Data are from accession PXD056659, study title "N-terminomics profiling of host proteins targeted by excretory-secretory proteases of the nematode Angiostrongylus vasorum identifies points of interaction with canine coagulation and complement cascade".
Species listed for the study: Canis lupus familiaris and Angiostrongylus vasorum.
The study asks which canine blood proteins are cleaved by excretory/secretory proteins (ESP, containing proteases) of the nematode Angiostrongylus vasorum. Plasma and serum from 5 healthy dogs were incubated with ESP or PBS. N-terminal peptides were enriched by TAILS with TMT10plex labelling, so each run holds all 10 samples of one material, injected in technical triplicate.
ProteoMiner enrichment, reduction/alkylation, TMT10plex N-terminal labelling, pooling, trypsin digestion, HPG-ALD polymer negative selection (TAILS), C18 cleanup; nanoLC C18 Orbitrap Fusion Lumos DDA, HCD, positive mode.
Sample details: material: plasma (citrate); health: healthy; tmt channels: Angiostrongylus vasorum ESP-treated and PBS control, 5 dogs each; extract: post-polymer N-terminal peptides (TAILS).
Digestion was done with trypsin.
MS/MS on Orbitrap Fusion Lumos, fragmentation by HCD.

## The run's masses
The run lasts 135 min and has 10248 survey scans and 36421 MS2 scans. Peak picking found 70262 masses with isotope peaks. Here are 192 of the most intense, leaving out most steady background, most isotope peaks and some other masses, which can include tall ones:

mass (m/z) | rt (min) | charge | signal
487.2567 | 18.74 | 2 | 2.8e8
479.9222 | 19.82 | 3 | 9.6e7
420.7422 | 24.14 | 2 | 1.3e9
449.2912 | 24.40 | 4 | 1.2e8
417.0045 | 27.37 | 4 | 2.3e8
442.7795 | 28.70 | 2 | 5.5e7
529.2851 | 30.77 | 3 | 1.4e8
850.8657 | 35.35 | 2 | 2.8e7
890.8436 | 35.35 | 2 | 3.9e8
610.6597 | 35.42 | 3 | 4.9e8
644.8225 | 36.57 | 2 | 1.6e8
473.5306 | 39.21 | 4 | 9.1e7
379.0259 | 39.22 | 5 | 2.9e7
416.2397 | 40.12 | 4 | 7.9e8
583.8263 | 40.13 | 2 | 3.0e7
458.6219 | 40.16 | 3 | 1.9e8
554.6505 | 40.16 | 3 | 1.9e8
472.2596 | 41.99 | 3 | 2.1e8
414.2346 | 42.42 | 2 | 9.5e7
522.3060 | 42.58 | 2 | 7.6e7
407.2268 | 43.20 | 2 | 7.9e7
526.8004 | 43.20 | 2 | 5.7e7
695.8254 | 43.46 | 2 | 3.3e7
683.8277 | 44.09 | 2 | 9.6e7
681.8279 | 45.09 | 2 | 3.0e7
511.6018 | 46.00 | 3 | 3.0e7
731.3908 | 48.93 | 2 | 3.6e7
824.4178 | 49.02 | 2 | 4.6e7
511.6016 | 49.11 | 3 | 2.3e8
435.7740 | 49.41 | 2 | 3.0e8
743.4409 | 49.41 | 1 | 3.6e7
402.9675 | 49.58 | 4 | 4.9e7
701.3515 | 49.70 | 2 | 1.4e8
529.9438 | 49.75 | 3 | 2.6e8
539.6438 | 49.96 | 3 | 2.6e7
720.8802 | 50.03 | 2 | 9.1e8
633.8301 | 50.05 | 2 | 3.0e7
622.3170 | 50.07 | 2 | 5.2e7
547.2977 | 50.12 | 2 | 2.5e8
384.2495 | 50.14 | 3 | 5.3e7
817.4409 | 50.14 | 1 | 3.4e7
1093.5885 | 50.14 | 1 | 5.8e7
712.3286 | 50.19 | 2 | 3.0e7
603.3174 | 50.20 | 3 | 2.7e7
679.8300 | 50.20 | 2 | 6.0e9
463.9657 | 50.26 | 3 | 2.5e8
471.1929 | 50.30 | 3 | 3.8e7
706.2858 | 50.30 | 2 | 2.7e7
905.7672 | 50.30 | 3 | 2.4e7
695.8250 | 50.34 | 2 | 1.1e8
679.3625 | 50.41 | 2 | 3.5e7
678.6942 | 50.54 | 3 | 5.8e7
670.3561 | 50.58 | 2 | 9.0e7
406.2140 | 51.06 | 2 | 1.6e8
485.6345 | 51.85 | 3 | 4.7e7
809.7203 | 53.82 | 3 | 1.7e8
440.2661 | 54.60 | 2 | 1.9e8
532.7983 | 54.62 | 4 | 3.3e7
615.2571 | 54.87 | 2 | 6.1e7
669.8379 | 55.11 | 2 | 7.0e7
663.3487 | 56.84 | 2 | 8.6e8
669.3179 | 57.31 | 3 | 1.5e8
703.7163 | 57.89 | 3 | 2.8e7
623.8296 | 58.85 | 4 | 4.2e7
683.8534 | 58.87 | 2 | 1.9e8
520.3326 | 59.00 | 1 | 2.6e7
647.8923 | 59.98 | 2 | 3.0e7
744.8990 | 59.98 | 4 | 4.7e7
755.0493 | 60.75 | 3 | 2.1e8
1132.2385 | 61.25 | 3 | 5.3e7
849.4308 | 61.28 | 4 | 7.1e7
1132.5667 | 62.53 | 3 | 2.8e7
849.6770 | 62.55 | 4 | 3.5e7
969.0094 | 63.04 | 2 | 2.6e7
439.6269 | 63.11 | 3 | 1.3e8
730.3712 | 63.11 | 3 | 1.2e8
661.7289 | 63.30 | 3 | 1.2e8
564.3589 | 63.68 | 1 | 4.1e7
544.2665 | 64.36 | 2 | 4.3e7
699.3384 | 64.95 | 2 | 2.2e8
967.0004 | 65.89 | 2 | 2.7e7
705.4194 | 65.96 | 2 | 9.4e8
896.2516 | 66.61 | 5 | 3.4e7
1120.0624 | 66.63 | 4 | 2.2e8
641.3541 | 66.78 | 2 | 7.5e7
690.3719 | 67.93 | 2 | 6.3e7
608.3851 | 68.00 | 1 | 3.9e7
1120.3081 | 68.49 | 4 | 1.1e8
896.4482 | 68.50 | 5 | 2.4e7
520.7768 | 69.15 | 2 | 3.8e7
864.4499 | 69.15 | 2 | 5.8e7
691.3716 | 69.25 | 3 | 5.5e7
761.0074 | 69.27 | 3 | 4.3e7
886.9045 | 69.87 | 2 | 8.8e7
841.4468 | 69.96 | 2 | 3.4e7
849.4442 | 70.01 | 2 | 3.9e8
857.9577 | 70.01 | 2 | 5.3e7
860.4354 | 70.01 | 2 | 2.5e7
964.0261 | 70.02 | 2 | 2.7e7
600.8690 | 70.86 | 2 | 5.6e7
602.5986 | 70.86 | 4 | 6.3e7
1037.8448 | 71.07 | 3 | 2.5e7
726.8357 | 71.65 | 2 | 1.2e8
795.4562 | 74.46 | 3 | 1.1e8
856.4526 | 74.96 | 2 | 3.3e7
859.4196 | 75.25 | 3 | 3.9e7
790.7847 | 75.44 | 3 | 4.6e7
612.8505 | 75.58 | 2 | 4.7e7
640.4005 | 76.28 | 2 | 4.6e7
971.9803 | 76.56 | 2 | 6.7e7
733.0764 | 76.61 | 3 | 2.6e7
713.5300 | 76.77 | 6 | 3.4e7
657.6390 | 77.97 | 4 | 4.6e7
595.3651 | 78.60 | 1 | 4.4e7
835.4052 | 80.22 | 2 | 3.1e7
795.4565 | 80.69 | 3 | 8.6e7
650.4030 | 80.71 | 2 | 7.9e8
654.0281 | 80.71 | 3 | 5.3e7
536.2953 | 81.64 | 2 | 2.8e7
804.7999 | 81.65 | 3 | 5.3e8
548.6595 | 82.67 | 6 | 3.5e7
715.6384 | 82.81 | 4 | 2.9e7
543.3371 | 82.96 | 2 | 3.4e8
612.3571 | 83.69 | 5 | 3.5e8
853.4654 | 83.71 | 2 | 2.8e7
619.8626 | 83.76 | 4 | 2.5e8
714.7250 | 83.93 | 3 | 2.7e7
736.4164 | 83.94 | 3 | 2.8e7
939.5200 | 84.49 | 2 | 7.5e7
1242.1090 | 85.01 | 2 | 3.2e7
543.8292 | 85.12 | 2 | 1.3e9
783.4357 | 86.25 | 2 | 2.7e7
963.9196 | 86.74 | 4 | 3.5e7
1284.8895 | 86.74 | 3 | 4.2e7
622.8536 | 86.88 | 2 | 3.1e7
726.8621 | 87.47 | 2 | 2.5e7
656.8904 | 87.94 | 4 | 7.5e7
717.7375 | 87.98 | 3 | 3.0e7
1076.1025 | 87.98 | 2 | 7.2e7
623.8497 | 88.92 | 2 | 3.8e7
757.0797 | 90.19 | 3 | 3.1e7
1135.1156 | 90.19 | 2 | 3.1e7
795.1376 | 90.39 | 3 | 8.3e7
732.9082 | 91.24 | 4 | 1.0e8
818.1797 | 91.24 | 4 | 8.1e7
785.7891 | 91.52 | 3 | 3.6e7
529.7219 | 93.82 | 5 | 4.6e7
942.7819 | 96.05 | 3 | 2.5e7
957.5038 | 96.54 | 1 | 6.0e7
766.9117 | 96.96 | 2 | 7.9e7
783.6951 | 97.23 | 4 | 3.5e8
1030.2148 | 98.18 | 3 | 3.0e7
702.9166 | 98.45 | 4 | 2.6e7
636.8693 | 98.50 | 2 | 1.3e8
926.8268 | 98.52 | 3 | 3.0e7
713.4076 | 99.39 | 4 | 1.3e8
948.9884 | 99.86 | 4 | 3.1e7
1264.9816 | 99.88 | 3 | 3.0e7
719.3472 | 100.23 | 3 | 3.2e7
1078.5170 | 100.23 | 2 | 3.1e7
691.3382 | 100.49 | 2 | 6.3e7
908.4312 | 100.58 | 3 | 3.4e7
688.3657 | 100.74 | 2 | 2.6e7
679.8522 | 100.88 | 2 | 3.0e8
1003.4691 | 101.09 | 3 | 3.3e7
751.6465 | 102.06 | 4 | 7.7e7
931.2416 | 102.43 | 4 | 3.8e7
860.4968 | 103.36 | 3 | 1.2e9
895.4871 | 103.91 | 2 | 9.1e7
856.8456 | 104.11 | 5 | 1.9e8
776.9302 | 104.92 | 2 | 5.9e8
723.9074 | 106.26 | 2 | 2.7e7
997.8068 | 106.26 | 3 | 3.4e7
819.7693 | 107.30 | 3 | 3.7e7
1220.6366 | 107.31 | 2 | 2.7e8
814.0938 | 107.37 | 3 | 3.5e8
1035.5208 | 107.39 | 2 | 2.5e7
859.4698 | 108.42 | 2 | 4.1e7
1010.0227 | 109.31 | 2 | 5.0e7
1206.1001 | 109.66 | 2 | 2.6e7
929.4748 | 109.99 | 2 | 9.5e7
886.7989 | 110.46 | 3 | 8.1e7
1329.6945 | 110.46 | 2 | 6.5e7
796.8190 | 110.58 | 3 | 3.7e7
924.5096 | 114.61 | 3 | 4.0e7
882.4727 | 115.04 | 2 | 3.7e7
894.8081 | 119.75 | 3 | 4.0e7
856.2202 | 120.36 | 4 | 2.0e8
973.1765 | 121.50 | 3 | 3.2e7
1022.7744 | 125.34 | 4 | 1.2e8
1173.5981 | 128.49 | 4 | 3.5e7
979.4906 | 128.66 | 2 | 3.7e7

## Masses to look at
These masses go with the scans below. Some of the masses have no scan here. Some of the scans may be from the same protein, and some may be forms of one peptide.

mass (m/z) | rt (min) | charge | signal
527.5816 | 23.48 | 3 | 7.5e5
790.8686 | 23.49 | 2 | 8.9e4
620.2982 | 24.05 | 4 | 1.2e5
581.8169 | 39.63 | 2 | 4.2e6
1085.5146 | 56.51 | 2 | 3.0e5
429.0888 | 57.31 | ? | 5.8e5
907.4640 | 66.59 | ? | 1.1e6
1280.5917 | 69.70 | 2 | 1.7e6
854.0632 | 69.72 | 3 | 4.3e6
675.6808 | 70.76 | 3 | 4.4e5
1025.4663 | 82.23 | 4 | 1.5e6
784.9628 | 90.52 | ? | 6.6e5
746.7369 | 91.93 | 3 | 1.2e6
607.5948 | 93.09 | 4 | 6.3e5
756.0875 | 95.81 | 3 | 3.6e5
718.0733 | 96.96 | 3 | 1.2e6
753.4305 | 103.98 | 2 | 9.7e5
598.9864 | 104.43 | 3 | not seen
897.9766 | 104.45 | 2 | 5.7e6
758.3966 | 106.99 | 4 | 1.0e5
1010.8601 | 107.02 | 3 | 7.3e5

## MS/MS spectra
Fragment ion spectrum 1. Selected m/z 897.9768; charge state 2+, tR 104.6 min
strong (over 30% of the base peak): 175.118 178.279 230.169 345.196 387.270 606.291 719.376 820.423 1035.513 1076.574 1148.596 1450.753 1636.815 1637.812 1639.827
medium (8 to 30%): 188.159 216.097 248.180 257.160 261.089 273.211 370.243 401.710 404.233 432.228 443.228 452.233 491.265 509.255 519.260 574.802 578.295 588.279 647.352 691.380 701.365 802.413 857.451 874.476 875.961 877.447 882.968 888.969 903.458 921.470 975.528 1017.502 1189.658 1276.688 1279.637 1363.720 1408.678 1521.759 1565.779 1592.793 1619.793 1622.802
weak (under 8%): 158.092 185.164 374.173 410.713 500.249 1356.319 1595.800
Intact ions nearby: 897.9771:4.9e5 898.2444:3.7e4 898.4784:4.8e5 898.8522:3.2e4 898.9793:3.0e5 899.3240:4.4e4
Match: (+229.16)-DSSSLTTNIMELVR
Confidence: secure
Identified fragments: {"y13": 1450.753, "y1": 175.118, "b8": 1035.513, "whole tag": 230.169, "b1": 345.196, "y9": 1076.574, "b4": 606.291, "b6": 820.423, "b9": 1148.596, "b5": 719.376, "y3": 387.270, "y12": 1363.720, "p-H2O++": 888.969, "b11": 1408.678, "y11": 1276.688, "y10": 1189.658, "y8": 975.528, "b7-H2O": 903.458, "b3": 519.260, "a2": 404.233, "b8-H2O": 1017.502, "b7": 921.470, "b10": 1279.637, "a5": 691.380, "b2": 432.228, "y2-NH3": 257.160, "b6-H2O": 802.413, "y7": 874.476, "b12": 1521.759, "a3": 491.265, "int TN": 216.097, "int ME": 261.089, "y7-NH3": 857.451, "b4-H2O": 588.279, "a4": 578.295, "b5-H2O": 701.365, "y3-NH3": 370.243, "y5": 647.352, "int IME": 374.173, "y1-NH3": 158.092}

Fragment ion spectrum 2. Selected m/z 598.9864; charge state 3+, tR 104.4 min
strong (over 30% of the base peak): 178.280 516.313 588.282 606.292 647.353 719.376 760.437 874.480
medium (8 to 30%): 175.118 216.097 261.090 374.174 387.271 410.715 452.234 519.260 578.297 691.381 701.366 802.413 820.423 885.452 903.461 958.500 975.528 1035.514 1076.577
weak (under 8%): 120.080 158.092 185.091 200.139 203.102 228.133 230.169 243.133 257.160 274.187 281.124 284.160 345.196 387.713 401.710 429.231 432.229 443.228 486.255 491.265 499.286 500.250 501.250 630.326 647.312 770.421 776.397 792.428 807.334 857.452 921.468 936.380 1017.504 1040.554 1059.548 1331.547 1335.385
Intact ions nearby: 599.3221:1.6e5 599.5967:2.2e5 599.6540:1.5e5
The same neutral mass as scan 1, at another charge and at about the same time. Shared peaks include scan 1's b7, b8, y1, y3, y5, y7, y8 and y9.
Match: (+229.16)-DSSSLTTNIMELVR
Confidence: secure
Identified fragments: {"b4": 606.292, "y5": 647.353, "b5": 719.376, "b4-H2O": 588.282, "y7": 874.480, "y6": 760.437, "y4": 516.313, "y8": 975.528, "b3": 519.260, "a5": 691.381, "y1": 175.118, "y3": 387.271, "b6-H2O": 802.413, "b6": 820.423, "a4": 578.297, "b8": 1035.514, "int ME": 261.090, "y9": 1076.577, "b7-H2O": 903.461, "b5-H2O": 701.366, "int TN": 216.097, "int IME": 374.174, "y8-NH3": 958.500, "y7-NH3": 857.452, "y2": 274.187, "b2": 432.229, "int TT-H2O": 185.091, "b1": 345.196, "b3-H2O": 501.250, "int NI-CO": 200.139, "whole tag": 230.169, "b8-H2O": 1017.504, "a3": 491.265, "y9-NH3": 1059.548, "b7": 921.468, "y2-NH3": 257.160, "a6": 792.428, "y1-NH3": 158.092, "y4-NH3": 499.286, "int NI": 228.133, "int TT": 203.102, "y5-NH3": 630.326, "y7-NH3++": 429.231, "int EL": 243.133}

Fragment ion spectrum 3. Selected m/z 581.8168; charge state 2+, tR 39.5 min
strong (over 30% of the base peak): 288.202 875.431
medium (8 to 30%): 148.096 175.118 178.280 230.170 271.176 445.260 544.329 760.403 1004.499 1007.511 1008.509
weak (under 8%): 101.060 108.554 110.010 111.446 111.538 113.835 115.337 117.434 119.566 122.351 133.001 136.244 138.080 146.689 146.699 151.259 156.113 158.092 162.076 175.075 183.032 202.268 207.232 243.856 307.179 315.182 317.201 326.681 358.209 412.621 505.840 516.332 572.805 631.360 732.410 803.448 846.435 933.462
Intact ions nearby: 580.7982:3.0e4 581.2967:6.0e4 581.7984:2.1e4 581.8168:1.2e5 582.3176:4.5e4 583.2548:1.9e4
Match: (+229.16)-SQVSEDLR
Confidence: secure
Identified fragments: {"y2": 288.202, "b6": 875.431, "y1": 175.118, "whole tag": 230.170, "b2": 445.260, "b5": 760.403, "y2-NH3": 271.176, "b3": 544.329, "b4": 631.360, "y1-NH3": 158.092, "b1": 317.201, "y7": 846.435, "a3": 516.332, "a5": 732.410}

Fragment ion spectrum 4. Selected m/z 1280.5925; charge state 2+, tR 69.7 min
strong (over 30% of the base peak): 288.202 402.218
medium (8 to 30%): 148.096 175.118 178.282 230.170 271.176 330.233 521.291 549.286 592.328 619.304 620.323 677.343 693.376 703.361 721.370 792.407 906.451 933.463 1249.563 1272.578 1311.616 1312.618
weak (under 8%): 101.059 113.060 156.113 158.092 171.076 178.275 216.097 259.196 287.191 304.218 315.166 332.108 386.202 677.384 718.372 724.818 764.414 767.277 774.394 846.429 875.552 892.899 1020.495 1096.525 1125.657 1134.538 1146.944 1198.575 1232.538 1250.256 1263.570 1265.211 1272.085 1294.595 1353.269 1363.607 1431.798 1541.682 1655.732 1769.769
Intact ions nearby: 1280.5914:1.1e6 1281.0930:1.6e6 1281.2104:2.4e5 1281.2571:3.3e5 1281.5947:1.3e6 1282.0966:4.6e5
Against scan 3, the neutral mass is about 1397.55 Da heavier. Shared peaks include that scan's y1, y2 and y7.
Match: (+229.16)-GDFATANNNDNTYSQVSEDLR
Confidence: secure
Identified fragments: {"y2": 288.202, "b2": 402.218, "y1": 175.118, "b4": 620.323, "whole tag": 230.170, "b3": 549.286, "b5": 721.370, "a3": 521.291, "y11 13C": 1312.618, "y11": 1311.616, "a5": 693.376, "b10": 1249.563, "a4": 592.328, "b7": 906.451, "b6": 792.407, "y2-NH3": 271.176, "y5": 619.304, "p-NH3++ 13C": 1272.578, "y8": 933.463, "b5-H2O": 703.361, "y1-NH3": 158.092, "b1": 287.191, "b8": 1020.495, "y9": 1096.525, "int NT": 216.097, "int SED": 332.108, "b9": 1134.538, "a6": 764.414, "y11-NH3": 1294.595, "y6": 718.372, "a1": 259.196, "y3-NH3": 386.202, "int SQV": 315.166, "b6-H2O": 774.394, "b10-NH3": 1232.538, "y7": 846.429, "b11": 1363.607, "p-NH3++": 1272.085}

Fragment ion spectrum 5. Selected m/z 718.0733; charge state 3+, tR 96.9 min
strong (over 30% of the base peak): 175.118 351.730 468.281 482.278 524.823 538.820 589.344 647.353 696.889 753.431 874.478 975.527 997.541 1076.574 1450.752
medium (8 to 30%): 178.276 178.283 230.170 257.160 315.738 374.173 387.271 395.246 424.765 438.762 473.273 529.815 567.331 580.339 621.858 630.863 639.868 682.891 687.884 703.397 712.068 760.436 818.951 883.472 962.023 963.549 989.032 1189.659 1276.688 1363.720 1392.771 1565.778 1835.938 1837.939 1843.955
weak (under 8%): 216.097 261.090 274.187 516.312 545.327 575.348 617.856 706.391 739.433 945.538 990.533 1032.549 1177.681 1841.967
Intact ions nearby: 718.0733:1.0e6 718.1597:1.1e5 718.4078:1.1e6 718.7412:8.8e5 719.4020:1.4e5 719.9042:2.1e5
Compared with scan 1, the neutral mass is about 357.26 Da heavier. The peaks in common include that scan's y5, y7, y8, y9, y10, y11, y12 and y13. Moved by the same mass: scan 1's b4 to 963.549 (b5 here), b6 to 1177.681 (b7 here), b8 to 1392.771 (b9 here).
Match: (+229.16)-K(+229.16)DSSSLTTNIMELVR
Confidence: secure
Identified fragments: {"b9++": 696.889, "b2++": 351.730, "y9": 1076.574, "y8": 975.527, "b10++": 753.431, "y13": 1450.752, "y1": 175.118, "b5++": 482.278, "b7++": 589.344, "y5": 647.353, "y7": 874.478, "b6++": 538.820, "b8++": 639.868, "whole tag": 230.170, "b8-H2O++": 630.863, "p-H2O+++": 712.068, "b7-H2O++": 580.339, "b9-H2O++": 687.884, "y3": 387.271, "b12++": 883.472, "y10": 1189.659, "y11": 1276.688, "y12": 1363.720, "y14": 1565.778, "b4++": 438.762, "y6": 760.436, "b5-H2O++": 473.273, "b3++": 395.246, "b11++": 818.951, "int IME": 374.173, "b9": 1392.771, "b6-H2O++": 529.815, "b5": 963.549, "y2-NH3": 257.160, "y4": 516.312, "b7": 1177.681, "int ME": 261.090, "b5-H2O": 945.538, "y2": 274.187, "int TN": 216.097}

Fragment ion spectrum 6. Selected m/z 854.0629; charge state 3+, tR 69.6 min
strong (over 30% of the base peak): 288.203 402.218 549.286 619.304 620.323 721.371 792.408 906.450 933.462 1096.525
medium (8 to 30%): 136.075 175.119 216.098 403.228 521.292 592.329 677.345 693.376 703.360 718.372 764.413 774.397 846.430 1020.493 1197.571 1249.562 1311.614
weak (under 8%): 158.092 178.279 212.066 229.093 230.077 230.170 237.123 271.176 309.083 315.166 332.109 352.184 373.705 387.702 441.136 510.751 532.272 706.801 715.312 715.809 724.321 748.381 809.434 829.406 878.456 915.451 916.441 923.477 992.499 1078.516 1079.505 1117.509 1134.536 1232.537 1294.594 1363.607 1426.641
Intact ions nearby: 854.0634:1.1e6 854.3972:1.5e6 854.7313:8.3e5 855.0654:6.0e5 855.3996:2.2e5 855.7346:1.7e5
The same neutral mass as scan 4, in a different charge state and at about the same time. Recurring here: scan 4's y1, y2, y5, y6, y7, y8, y9 and y11.
Match: (+229.16)-GDFATANNNDNTYSQVSEDLR
Confidence: secure
Identified fragments: {"y2": 288.203, "y8": 933.462, "b4": 620.323, "b5": 721.371, "y5": 619.304, "b2": 402.218, "b3": 549.286, "b6": 792.408, "y9": 1096.525, "b7": 906.450, "b5-H2O": 703.360, "y6": 718.372, "y1": 175.119, "a4": 592.329, "y10": 1197.571, "b8": 1020.493, "a5": 693.376, "y7": 846.430, "y11": 1311.614, "int NT": 216.098, "b6-H2O": 774.397, "y3": 403.228, "b10": 1249.562, "immonium Y": 136.075, "a6": 764.413, "a3": 521.292, "y12": 1426.641, "b10-NH3": 1232.537, "y2-NH3": 271.176, "int SED": 332.109, "y7-NH3": 829.406, "a7": 878.456, "b9": 1134.536, "whole tag": 230.170, "y11-NH3": 1294.594, "int NN": 229.093, "int ND": 230.077, "y4": 532.272, "y1-NH3": 158.092, "b9-NH3": 1117.509, "y8-H2O": 915.451, "y9-H2O": 1078.516, "int SQV": 315.166, "b11": 1363.607, "y9-NH3": 1079.505, "y8-NH3": 916.441, "a8": 992.499}

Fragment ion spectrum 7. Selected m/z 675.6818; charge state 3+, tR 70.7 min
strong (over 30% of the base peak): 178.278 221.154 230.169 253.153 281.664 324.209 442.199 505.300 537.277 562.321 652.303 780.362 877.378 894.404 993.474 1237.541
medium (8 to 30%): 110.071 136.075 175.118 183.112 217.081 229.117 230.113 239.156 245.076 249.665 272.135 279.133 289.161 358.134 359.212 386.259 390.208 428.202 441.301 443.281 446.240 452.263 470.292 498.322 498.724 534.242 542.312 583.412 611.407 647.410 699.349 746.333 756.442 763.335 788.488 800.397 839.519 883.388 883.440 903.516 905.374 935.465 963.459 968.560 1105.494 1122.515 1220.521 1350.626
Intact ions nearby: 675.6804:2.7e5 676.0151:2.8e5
Match: M(+15.99)K(+229.16)GLIDEVNQDFTNR
Confidence: secure
Identified fragments: {"b2++": 253.153, "y7": 894.404, "y4": 537.277, "b3++": 281.664, "b3": 562.321, "y10": 1237.541, "y5": 652.303, "whole tag": 230.169, "y6": 780.362, "y8": 993.474, "y7-NH3": 877.378, "b2": 505.300, "int DE": 245.076, "y1": 175.118, "b4-CH4SO": 611.407, "y9": 1122.515, "b6-CH4SO": 839.519, "y2-NH3": 272.135, "int ID": 229.117, "y3": 390.208, "y6-NH3": 763.335, "b3-CH4SO": 498.322, "b7-CH4SO": 968.560, "b5": 788.488, "y2": 289.161, "y9-NH3": 1105.494, "b6++": 452.263, "int DE-CO": 217.081, "int NQD": 358.134, "b2-CH4SO": 441.301, "y11": 1350.626, "y10-NH3": 1220.521, "b6": 903.516}

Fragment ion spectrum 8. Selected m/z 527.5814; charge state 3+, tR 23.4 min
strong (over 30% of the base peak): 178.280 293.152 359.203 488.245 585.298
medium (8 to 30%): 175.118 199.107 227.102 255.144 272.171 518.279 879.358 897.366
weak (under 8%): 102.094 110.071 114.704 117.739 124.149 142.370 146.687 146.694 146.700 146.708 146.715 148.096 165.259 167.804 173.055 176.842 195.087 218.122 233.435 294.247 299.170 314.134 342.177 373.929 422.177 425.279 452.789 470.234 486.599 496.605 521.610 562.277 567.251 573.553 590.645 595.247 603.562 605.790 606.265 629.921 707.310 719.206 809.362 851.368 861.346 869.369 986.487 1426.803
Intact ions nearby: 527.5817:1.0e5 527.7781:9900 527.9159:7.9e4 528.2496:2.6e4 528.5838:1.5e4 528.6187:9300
Match: GDTPSHGTGSVPESPR
Confidence: secure
Identified fragments: {"y5": 585.298, "y5++": 293.152, "y3": 359.203, "y4": 488.245, "b10-H2O": 879.358, "y2-NH3": 255.144, "y1": 175.118, "y2": 272.171, "int PE": 227.102, "int TP": 199.107, "b10": 897.366, "y10": 986.487, "int DTP": 314.134, "b2": 173.055, "y3-NH3": 342.177, "y4-H2O": 470.234, "a10": 869.369, "a6": 567.251, "b6": 595.247, "immonium H": 110.071, "int HG": 195.087, "y11++": 562.277, "y12++": 605.790}

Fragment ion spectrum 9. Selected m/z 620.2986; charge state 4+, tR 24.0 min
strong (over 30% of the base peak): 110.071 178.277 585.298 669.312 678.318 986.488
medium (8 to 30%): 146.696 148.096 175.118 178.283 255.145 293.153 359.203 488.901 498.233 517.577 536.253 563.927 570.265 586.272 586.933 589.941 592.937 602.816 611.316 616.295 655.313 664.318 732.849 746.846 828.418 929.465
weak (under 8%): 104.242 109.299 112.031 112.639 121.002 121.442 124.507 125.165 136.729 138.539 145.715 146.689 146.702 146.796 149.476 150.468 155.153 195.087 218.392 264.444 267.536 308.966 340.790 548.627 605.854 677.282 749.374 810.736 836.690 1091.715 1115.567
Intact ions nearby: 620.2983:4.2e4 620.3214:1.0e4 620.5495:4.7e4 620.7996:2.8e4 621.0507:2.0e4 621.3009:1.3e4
Relative to scan 8, this peptide measures about 897.44 Da heavier. Shared peaks include that scan's y1, y3, y5, y5++ and y10.
Match: LDRDGNARGDTPSHGTGSVPESPR
Confidence: probable
Identified fragments: {"y5": 585.298, "b13++": 678.318, "y10": 986.488, "immonium H": 110.071, "b13-H2O++": 669.312, "y8": 828.418, "y3": 359.203, "b20+++": 664.318, "y2-NH3": 255.145, "b14+++": 498.233, "y5++": 293.153, "y9": 929.465, "b11++": 586.272, "b14++": 746.846, "y1": 175.118, "int HG": 195.087}

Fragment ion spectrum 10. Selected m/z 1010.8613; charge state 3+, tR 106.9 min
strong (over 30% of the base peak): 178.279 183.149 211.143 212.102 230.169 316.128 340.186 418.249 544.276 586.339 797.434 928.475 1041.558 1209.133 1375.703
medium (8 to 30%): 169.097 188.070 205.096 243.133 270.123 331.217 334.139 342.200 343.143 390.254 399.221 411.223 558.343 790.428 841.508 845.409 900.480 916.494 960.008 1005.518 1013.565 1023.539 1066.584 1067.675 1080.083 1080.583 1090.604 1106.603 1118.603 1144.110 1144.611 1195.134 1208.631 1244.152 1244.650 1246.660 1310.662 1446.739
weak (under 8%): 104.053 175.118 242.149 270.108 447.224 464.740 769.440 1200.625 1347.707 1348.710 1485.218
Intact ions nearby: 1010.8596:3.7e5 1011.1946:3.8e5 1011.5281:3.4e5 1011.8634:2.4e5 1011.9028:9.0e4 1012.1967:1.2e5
Match: (+229.16)-TSPAPNMLPGDYK(+229.16)SQLQEAPLEW
Confidence: secure
Identified fragments: {"b4": 586.339, "b6": 797.434, "int LP-CO": 183.149, "y2-H2O": 316.128, "int PLE": 340.186, "b7": 928.475, "whole tag": 230.169, "int LP": 211.143, "b8": 1041.558, "b2": 418.249, "b18++ 13C": 1209.133, "int PN": 212.102, "y4": 544.276, "a4": 558.343, "b15++": 1023.539, "b1": 331.217, "a7": 900.480, "b17++ 13C": 1144.611, "b18++": 1208.631, "y1": 205.096, "int PGDYK(+229.16)": 790.428, "a8": 1013.565, "b16++ 13C": 1080.583, "b19++ 13C": 1244.650, "a2": 390.254, "int PNM": 343.143, "int LE": 243.133, "b17++": 1144.110, "b11": 1310.662, "b16++": 1080.083, "y2": 334.139, "b19++": 1244.152, "int EAPL": 411.223, "int PA": 169.097, "a6": 769.440, "int PGD": 270.108, "immonium M": 104.053, "y3": 447.224, "int QL": 242.149}

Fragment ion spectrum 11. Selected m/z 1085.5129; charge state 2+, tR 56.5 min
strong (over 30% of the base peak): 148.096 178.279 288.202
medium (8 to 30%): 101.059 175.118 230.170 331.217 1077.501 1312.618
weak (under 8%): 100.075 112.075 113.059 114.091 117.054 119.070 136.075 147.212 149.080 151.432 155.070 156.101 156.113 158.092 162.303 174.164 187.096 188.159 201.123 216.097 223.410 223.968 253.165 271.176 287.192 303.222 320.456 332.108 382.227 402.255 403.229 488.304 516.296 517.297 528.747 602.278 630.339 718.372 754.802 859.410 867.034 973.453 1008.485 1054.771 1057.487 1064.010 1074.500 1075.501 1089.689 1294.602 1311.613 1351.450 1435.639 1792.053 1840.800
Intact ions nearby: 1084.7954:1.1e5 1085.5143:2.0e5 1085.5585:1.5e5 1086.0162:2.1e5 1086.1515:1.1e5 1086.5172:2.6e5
Relative to scan 6, this peptide measures about 390.16 Da lighter. The peaks in common include that scan's y1, y2, y3, y6 and y11. Moved by the same mass: that scan's b5 to 331.217 (b1 here), b6 to 402.255 (b2 here), b7 to 516.296 (b3 here), b8 to 630.339 (b4 here), b10 to 859.410 (b6 here).
Match: (+229.16)-TANNNDNTYSQVSEDLR
Confidence: secure
Identified fragments: {"y2": 288.202, "y1": 175.118, "whole tag": 230.170, "b1": 331.217, "b6": 859.410, "b2": 402.255, "a1": 303.222, "b4": 630.339, "y3": 403.229, "y11": 1311.613, "y2-NH3": 271.176, "a3": 488.304, "b7": 973.453, "y1-NH3": 158.092, "b8": 1074.500, "int SED": 332.108, "y5-NH3": 602.278, "immonium Y": 136.075, "y6": 718.372, "b3": 516.296}

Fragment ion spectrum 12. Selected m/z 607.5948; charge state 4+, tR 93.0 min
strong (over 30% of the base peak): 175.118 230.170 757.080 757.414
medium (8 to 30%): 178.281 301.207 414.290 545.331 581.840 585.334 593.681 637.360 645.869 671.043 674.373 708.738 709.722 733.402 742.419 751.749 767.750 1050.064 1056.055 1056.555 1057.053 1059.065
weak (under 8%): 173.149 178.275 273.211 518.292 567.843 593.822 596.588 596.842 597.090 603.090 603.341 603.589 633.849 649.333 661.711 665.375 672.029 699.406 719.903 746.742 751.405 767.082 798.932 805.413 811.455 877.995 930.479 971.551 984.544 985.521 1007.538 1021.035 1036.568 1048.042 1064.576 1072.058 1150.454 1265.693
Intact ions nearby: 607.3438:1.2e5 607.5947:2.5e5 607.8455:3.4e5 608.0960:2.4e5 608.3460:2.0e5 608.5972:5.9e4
Match: (+229.16)-ALMEMK(+229.16)QMK(+229.16)MTLER
Confidence: secure
Identified fragments: {"y1": 175.118, "whole tag": 230.170, "b13+++": 751.749, "b11+++": 671.043, "b9+++": 593.681, "b4": 674.373, "b12+++": 708.738, "b2": 414.290, "b1": 301.207, "y10+++": 585.334, "b6++": 581.840, "b3": 545.331, "y13+++": 709.722, "b10+++": 637.360, "b7++": 645.869, "y5": 649.333, "p-NH3++++ 13C": 603.589, "p-NH3++++": 603.341, "y12++": 1007.538, "y12+++": 672.029, "a1": 273.211, "y4": 518.292, "b5": 805.413, "y8": 1265.693, "p-H2O++++": 603.090}

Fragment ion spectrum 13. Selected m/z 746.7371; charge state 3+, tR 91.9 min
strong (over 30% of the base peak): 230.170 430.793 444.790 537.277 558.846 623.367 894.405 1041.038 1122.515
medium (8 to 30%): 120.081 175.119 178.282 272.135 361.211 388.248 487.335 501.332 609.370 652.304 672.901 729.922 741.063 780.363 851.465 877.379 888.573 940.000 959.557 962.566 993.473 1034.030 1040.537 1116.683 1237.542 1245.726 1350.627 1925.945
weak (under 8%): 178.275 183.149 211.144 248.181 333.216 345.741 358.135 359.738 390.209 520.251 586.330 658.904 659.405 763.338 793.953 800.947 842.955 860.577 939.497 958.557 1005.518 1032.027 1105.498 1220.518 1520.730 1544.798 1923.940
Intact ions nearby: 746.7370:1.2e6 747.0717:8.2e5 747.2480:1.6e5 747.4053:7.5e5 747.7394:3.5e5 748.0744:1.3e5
Against scan 7, this peptide measures about 213.17 Da heavier. The peaks in common include that scan's y4, y5, y6, y7, y8, y9, y10 and y11. Moved by the same mass, divided by the ion's charge: scan 7's b2++ to 359.738, b3++ to 388.248, b6 to 1116.683, b6++ to 558.846.
Match: (+229.16)-MK(+229.16)GLIDEVNQDFTNR
Confidence: secure
Identified fragments: {"b6++": 558.846, "b7++": 623.367, "y4": 537.277, "whole tag": 230.170, "b4++": 444.790, "y9": 1122.515, "y7": 894.405, "y10": 1237.542, "y1": 175.119, "b11++": 851.465, "b8++": 672.901, "b5++": 501.332, "b3++": 388.248, "b9++": 729.922, "y8": 993.473, "p-NH3+++": 741.063, "b6": 1116.683, "y5": 652.304, "y11": 1350.627, "y6": 780.363, "y2-NH3": 272.135, "b1": 361.211, "immonium F": 120.081, "b4": 888.573, "y7-NH3": 877.379, "b7": 1245.726, "y14++ 13C": 940.000, "y3": 390.209, "y13": 1520.730, "y9-NH3": 1105.498, "y6-NH3": 763.338, "b2++": 359.738, "y10-NH3": 1220.518, "int NQD": 358.135, "b11-NH3++": 842.955, "y14++": 939.497, "a4": 860.577, "b10++": 793.953, "a1": 333.216, "y4-NH3": 520.251}

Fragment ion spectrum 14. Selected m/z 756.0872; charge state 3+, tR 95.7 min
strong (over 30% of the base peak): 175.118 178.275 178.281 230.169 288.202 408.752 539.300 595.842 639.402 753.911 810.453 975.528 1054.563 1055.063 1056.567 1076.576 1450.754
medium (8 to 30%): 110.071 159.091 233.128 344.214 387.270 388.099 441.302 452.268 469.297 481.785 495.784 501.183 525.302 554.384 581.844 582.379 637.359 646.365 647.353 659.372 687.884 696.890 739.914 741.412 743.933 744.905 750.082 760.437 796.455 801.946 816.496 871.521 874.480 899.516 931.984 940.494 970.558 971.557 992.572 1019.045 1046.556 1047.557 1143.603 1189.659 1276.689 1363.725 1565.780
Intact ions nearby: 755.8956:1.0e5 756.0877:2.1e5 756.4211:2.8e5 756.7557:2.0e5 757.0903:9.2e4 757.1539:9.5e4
Against scan 5, this peptide measures about 114.04 Da heavier. Shared peaks include scan 5's y7, y8, y9, y10, y11, y12, y13 and y14. Shifted by that mass, divided by the ion's charge: that scan's b2++ to 408.752 (b3++ here), b3++ to 452.268 (b4++ here), b4++ to 495.784 (b5++ here), b5++ to 539.300 (b6++ here), b6++ to 595.842 (b7++ here).
Match: (+229.16)-NK(+229.16)DSSSLTTNIMELVR
Confidence: secure
Identified fragments: {"b10++": 753.911, "b3++": 408.752, "y9": 1076.576, "y13": 1450.754, "b6++": 539.300, "y1": 175.118, "whole tag": 230.169, "y8": 975.528, "b11++": 810.453, "b7++": 595.842, "b8++": 646.365, "y5": 647.353, "b10-H2O++": 744.905, "y7": 874.480, "y3": 387.270, "b13++": 940.494, "y11": 1276.689, "b8-H2O++": 637.359, "p-H2O+++": 750.082, "b9-H2O++": 687.884, "b9++": 696.890, "b11-NH3++": 801.946, "y10": 1189.659, "b4++": 452.268, "y14": 1565.780, "b5++": 495.784, "y12": 1363.725, "b3": 816.496, "b1": 344.214, "b13-NH3++": 931.984, "y6": 760.437}

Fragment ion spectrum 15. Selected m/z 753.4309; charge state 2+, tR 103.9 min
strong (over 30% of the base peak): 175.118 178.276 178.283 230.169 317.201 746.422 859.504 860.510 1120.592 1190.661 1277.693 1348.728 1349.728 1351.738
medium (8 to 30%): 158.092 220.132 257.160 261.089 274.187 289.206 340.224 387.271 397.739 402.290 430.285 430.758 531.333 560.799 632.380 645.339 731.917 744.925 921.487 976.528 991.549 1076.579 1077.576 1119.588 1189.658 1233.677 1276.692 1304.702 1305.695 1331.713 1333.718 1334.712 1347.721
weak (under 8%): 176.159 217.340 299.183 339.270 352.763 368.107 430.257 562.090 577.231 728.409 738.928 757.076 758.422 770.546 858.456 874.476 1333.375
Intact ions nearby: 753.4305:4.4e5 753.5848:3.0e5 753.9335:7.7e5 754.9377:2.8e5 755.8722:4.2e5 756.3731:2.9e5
Relative to scan 2, this peptide measures about 289.09 Da lighter. Recurring here: that scan's y1, y2, y3, y7 and y9. Moved by the same mass: that scan's b4 to 317.201 (b1 here), b5 to 430.285 (b2 here), b6 to 531.333 (b3 here), b7 to 632.380 (b4 here), b8 to 746.422 (b5 here).
Match: (+229.16)-SLTTNIMELVR
Confidence: secure
Identified fragments: {"whole tag": 230.169, "b5": 746.422, "y1": 175.118, "b1": 317.201, "b6": 859.504, "a1": 289.206, "y3": 387.271, "b8": 1119.588, "b2": 430.285, "y9": 1076.579, "a2": 402.290, "b3": 531.333, "y2-NH3": 257.160, "y1-NH3": 158.092, "y10": 1189.658, "y2": 274.187, "b4": 632.380, "b5-H2O": 728.409, "y7": 874.476}

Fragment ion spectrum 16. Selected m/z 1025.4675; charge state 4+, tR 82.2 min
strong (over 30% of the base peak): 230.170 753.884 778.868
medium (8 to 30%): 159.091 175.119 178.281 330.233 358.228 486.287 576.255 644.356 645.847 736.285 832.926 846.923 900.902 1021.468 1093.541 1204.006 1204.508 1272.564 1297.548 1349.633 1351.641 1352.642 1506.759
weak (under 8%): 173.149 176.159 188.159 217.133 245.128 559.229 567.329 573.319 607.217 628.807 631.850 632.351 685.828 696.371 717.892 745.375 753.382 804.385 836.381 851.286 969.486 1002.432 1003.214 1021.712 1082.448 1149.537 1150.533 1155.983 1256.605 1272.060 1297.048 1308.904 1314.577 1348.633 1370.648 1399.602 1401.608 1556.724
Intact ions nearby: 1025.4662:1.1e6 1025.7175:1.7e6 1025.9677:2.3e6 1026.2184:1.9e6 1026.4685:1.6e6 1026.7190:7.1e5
Match: (+229.16)-QQSAC(+57.02)K(+229.16)ETDWPFC(+57.02)SDEDWNYK(+229.16)C(+57.02)PSGC(+57.02)R
Confidence: secure
Identified fragments: {"b9++": 753.884, "whole tag": 230.170, "y10++": 778.868, "y17++ 13C": 1204.508, "y5": 576.255, "y18++ 13C": 1297.548, "b10++": 846.923, "b1": 358.228, "y6": 736.285, "immonium W": 159.091, "y12++": 900.902, "y17++": 1204.006, "b9": 1506.759, "b7++": 645.847, "b17++ 13C": 1272.564, "b2": 486.287, "y9-H2O": 1352.642, "a1": 330.233, "y1": 175.119, "b4": 644.356, "y7": 1093.541, "b9-NH3++": 745.375, "y18++": 1297.048, "b3": 573.319, "y9": 1370.648, "y10": 1556.724, "int PF-CO": 217.133, "y8++": 628.807, "y8": 1256.605, "b8++": 696.371, "b26+++": 1308.904, "y9++": 685.828, "y11++": 836.381, "b5": 804.385, "y5-NH3": 559.229, "int PF": 245.128, "b17++": 1272.060, "int PFC(+57.02)SD": 607.217}

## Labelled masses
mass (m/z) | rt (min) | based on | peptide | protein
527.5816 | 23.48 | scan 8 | GDTPSHGTGSVPESPR | FGA
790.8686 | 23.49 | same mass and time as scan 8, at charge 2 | GDTPSHGTGSVPESPR | FGA
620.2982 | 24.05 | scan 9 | LDRDGNARGDTPSHGTGSVPESPR | FGA
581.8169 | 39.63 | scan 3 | (+229.16)-SQVSEDLR | FGA
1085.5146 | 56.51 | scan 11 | (+229.16)-TANNNDNTYSQVSEDLR | FGA
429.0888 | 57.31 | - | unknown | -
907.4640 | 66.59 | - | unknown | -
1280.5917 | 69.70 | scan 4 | (+229.16)-GDFATANNNDNTYSQVSEDLR | FGA
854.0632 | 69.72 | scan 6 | (+229.16)-GDFATANNNDNTYSQVSEDLR | FGA
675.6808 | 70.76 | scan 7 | M(+15.99)K(+229.16)GLIDEVNQDFTNR | FGA
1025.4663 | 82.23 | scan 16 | (+229.16)-QQSAC(+57.02)K(+229.16)ETDWPFC(+57.02)SDEDWNYK(+229.16)C(+57.02)PSGC(+57.02)R | FGA
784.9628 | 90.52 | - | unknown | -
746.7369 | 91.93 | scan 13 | (+229.16)-MK(+229.16)GLIDEVNQDFTNR | FGA
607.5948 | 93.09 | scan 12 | (+229.16)-ALMEMK(+229.16)QMK(+229.16)MTLER | FGA
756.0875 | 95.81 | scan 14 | (+229.16)-NK(+229.16)DSSSLTTNIMELVR | FGA
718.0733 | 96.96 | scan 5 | (+229.16)-K(+229.16)DSSSLTTNIMELVR | FGA
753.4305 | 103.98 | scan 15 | (+229.16)-SLTTNIMELVR | FGA
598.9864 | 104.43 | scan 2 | (+229.16)-DSSSLTTNIMELVR | FGA
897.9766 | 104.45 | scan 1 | (+229.16)-DSSSLTTNIMELVR | FGA
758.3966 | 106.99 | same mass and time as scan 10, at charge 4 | (+229.16)-TSPAPNMLPGDYK(+229.16)SQLQEAPLEW | FGA
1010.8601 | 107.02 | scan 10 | (+229.16)-TSPAPNMLPGDYK(+229.16)SQLQEAPLEW | FGA

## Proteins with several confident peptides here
- Scans 1, 2, 3, 4, 5, 6, 7, 8, 9, 10, 11, 12, 13, 14, 15 and 16: 13 peptides of Fibrinogen alpha chain (FGA, A0A8I3NBI4, Canis lupus). These scans cover residues 43-84, 99-135, 226-248 and 250-287 of its 907 residues.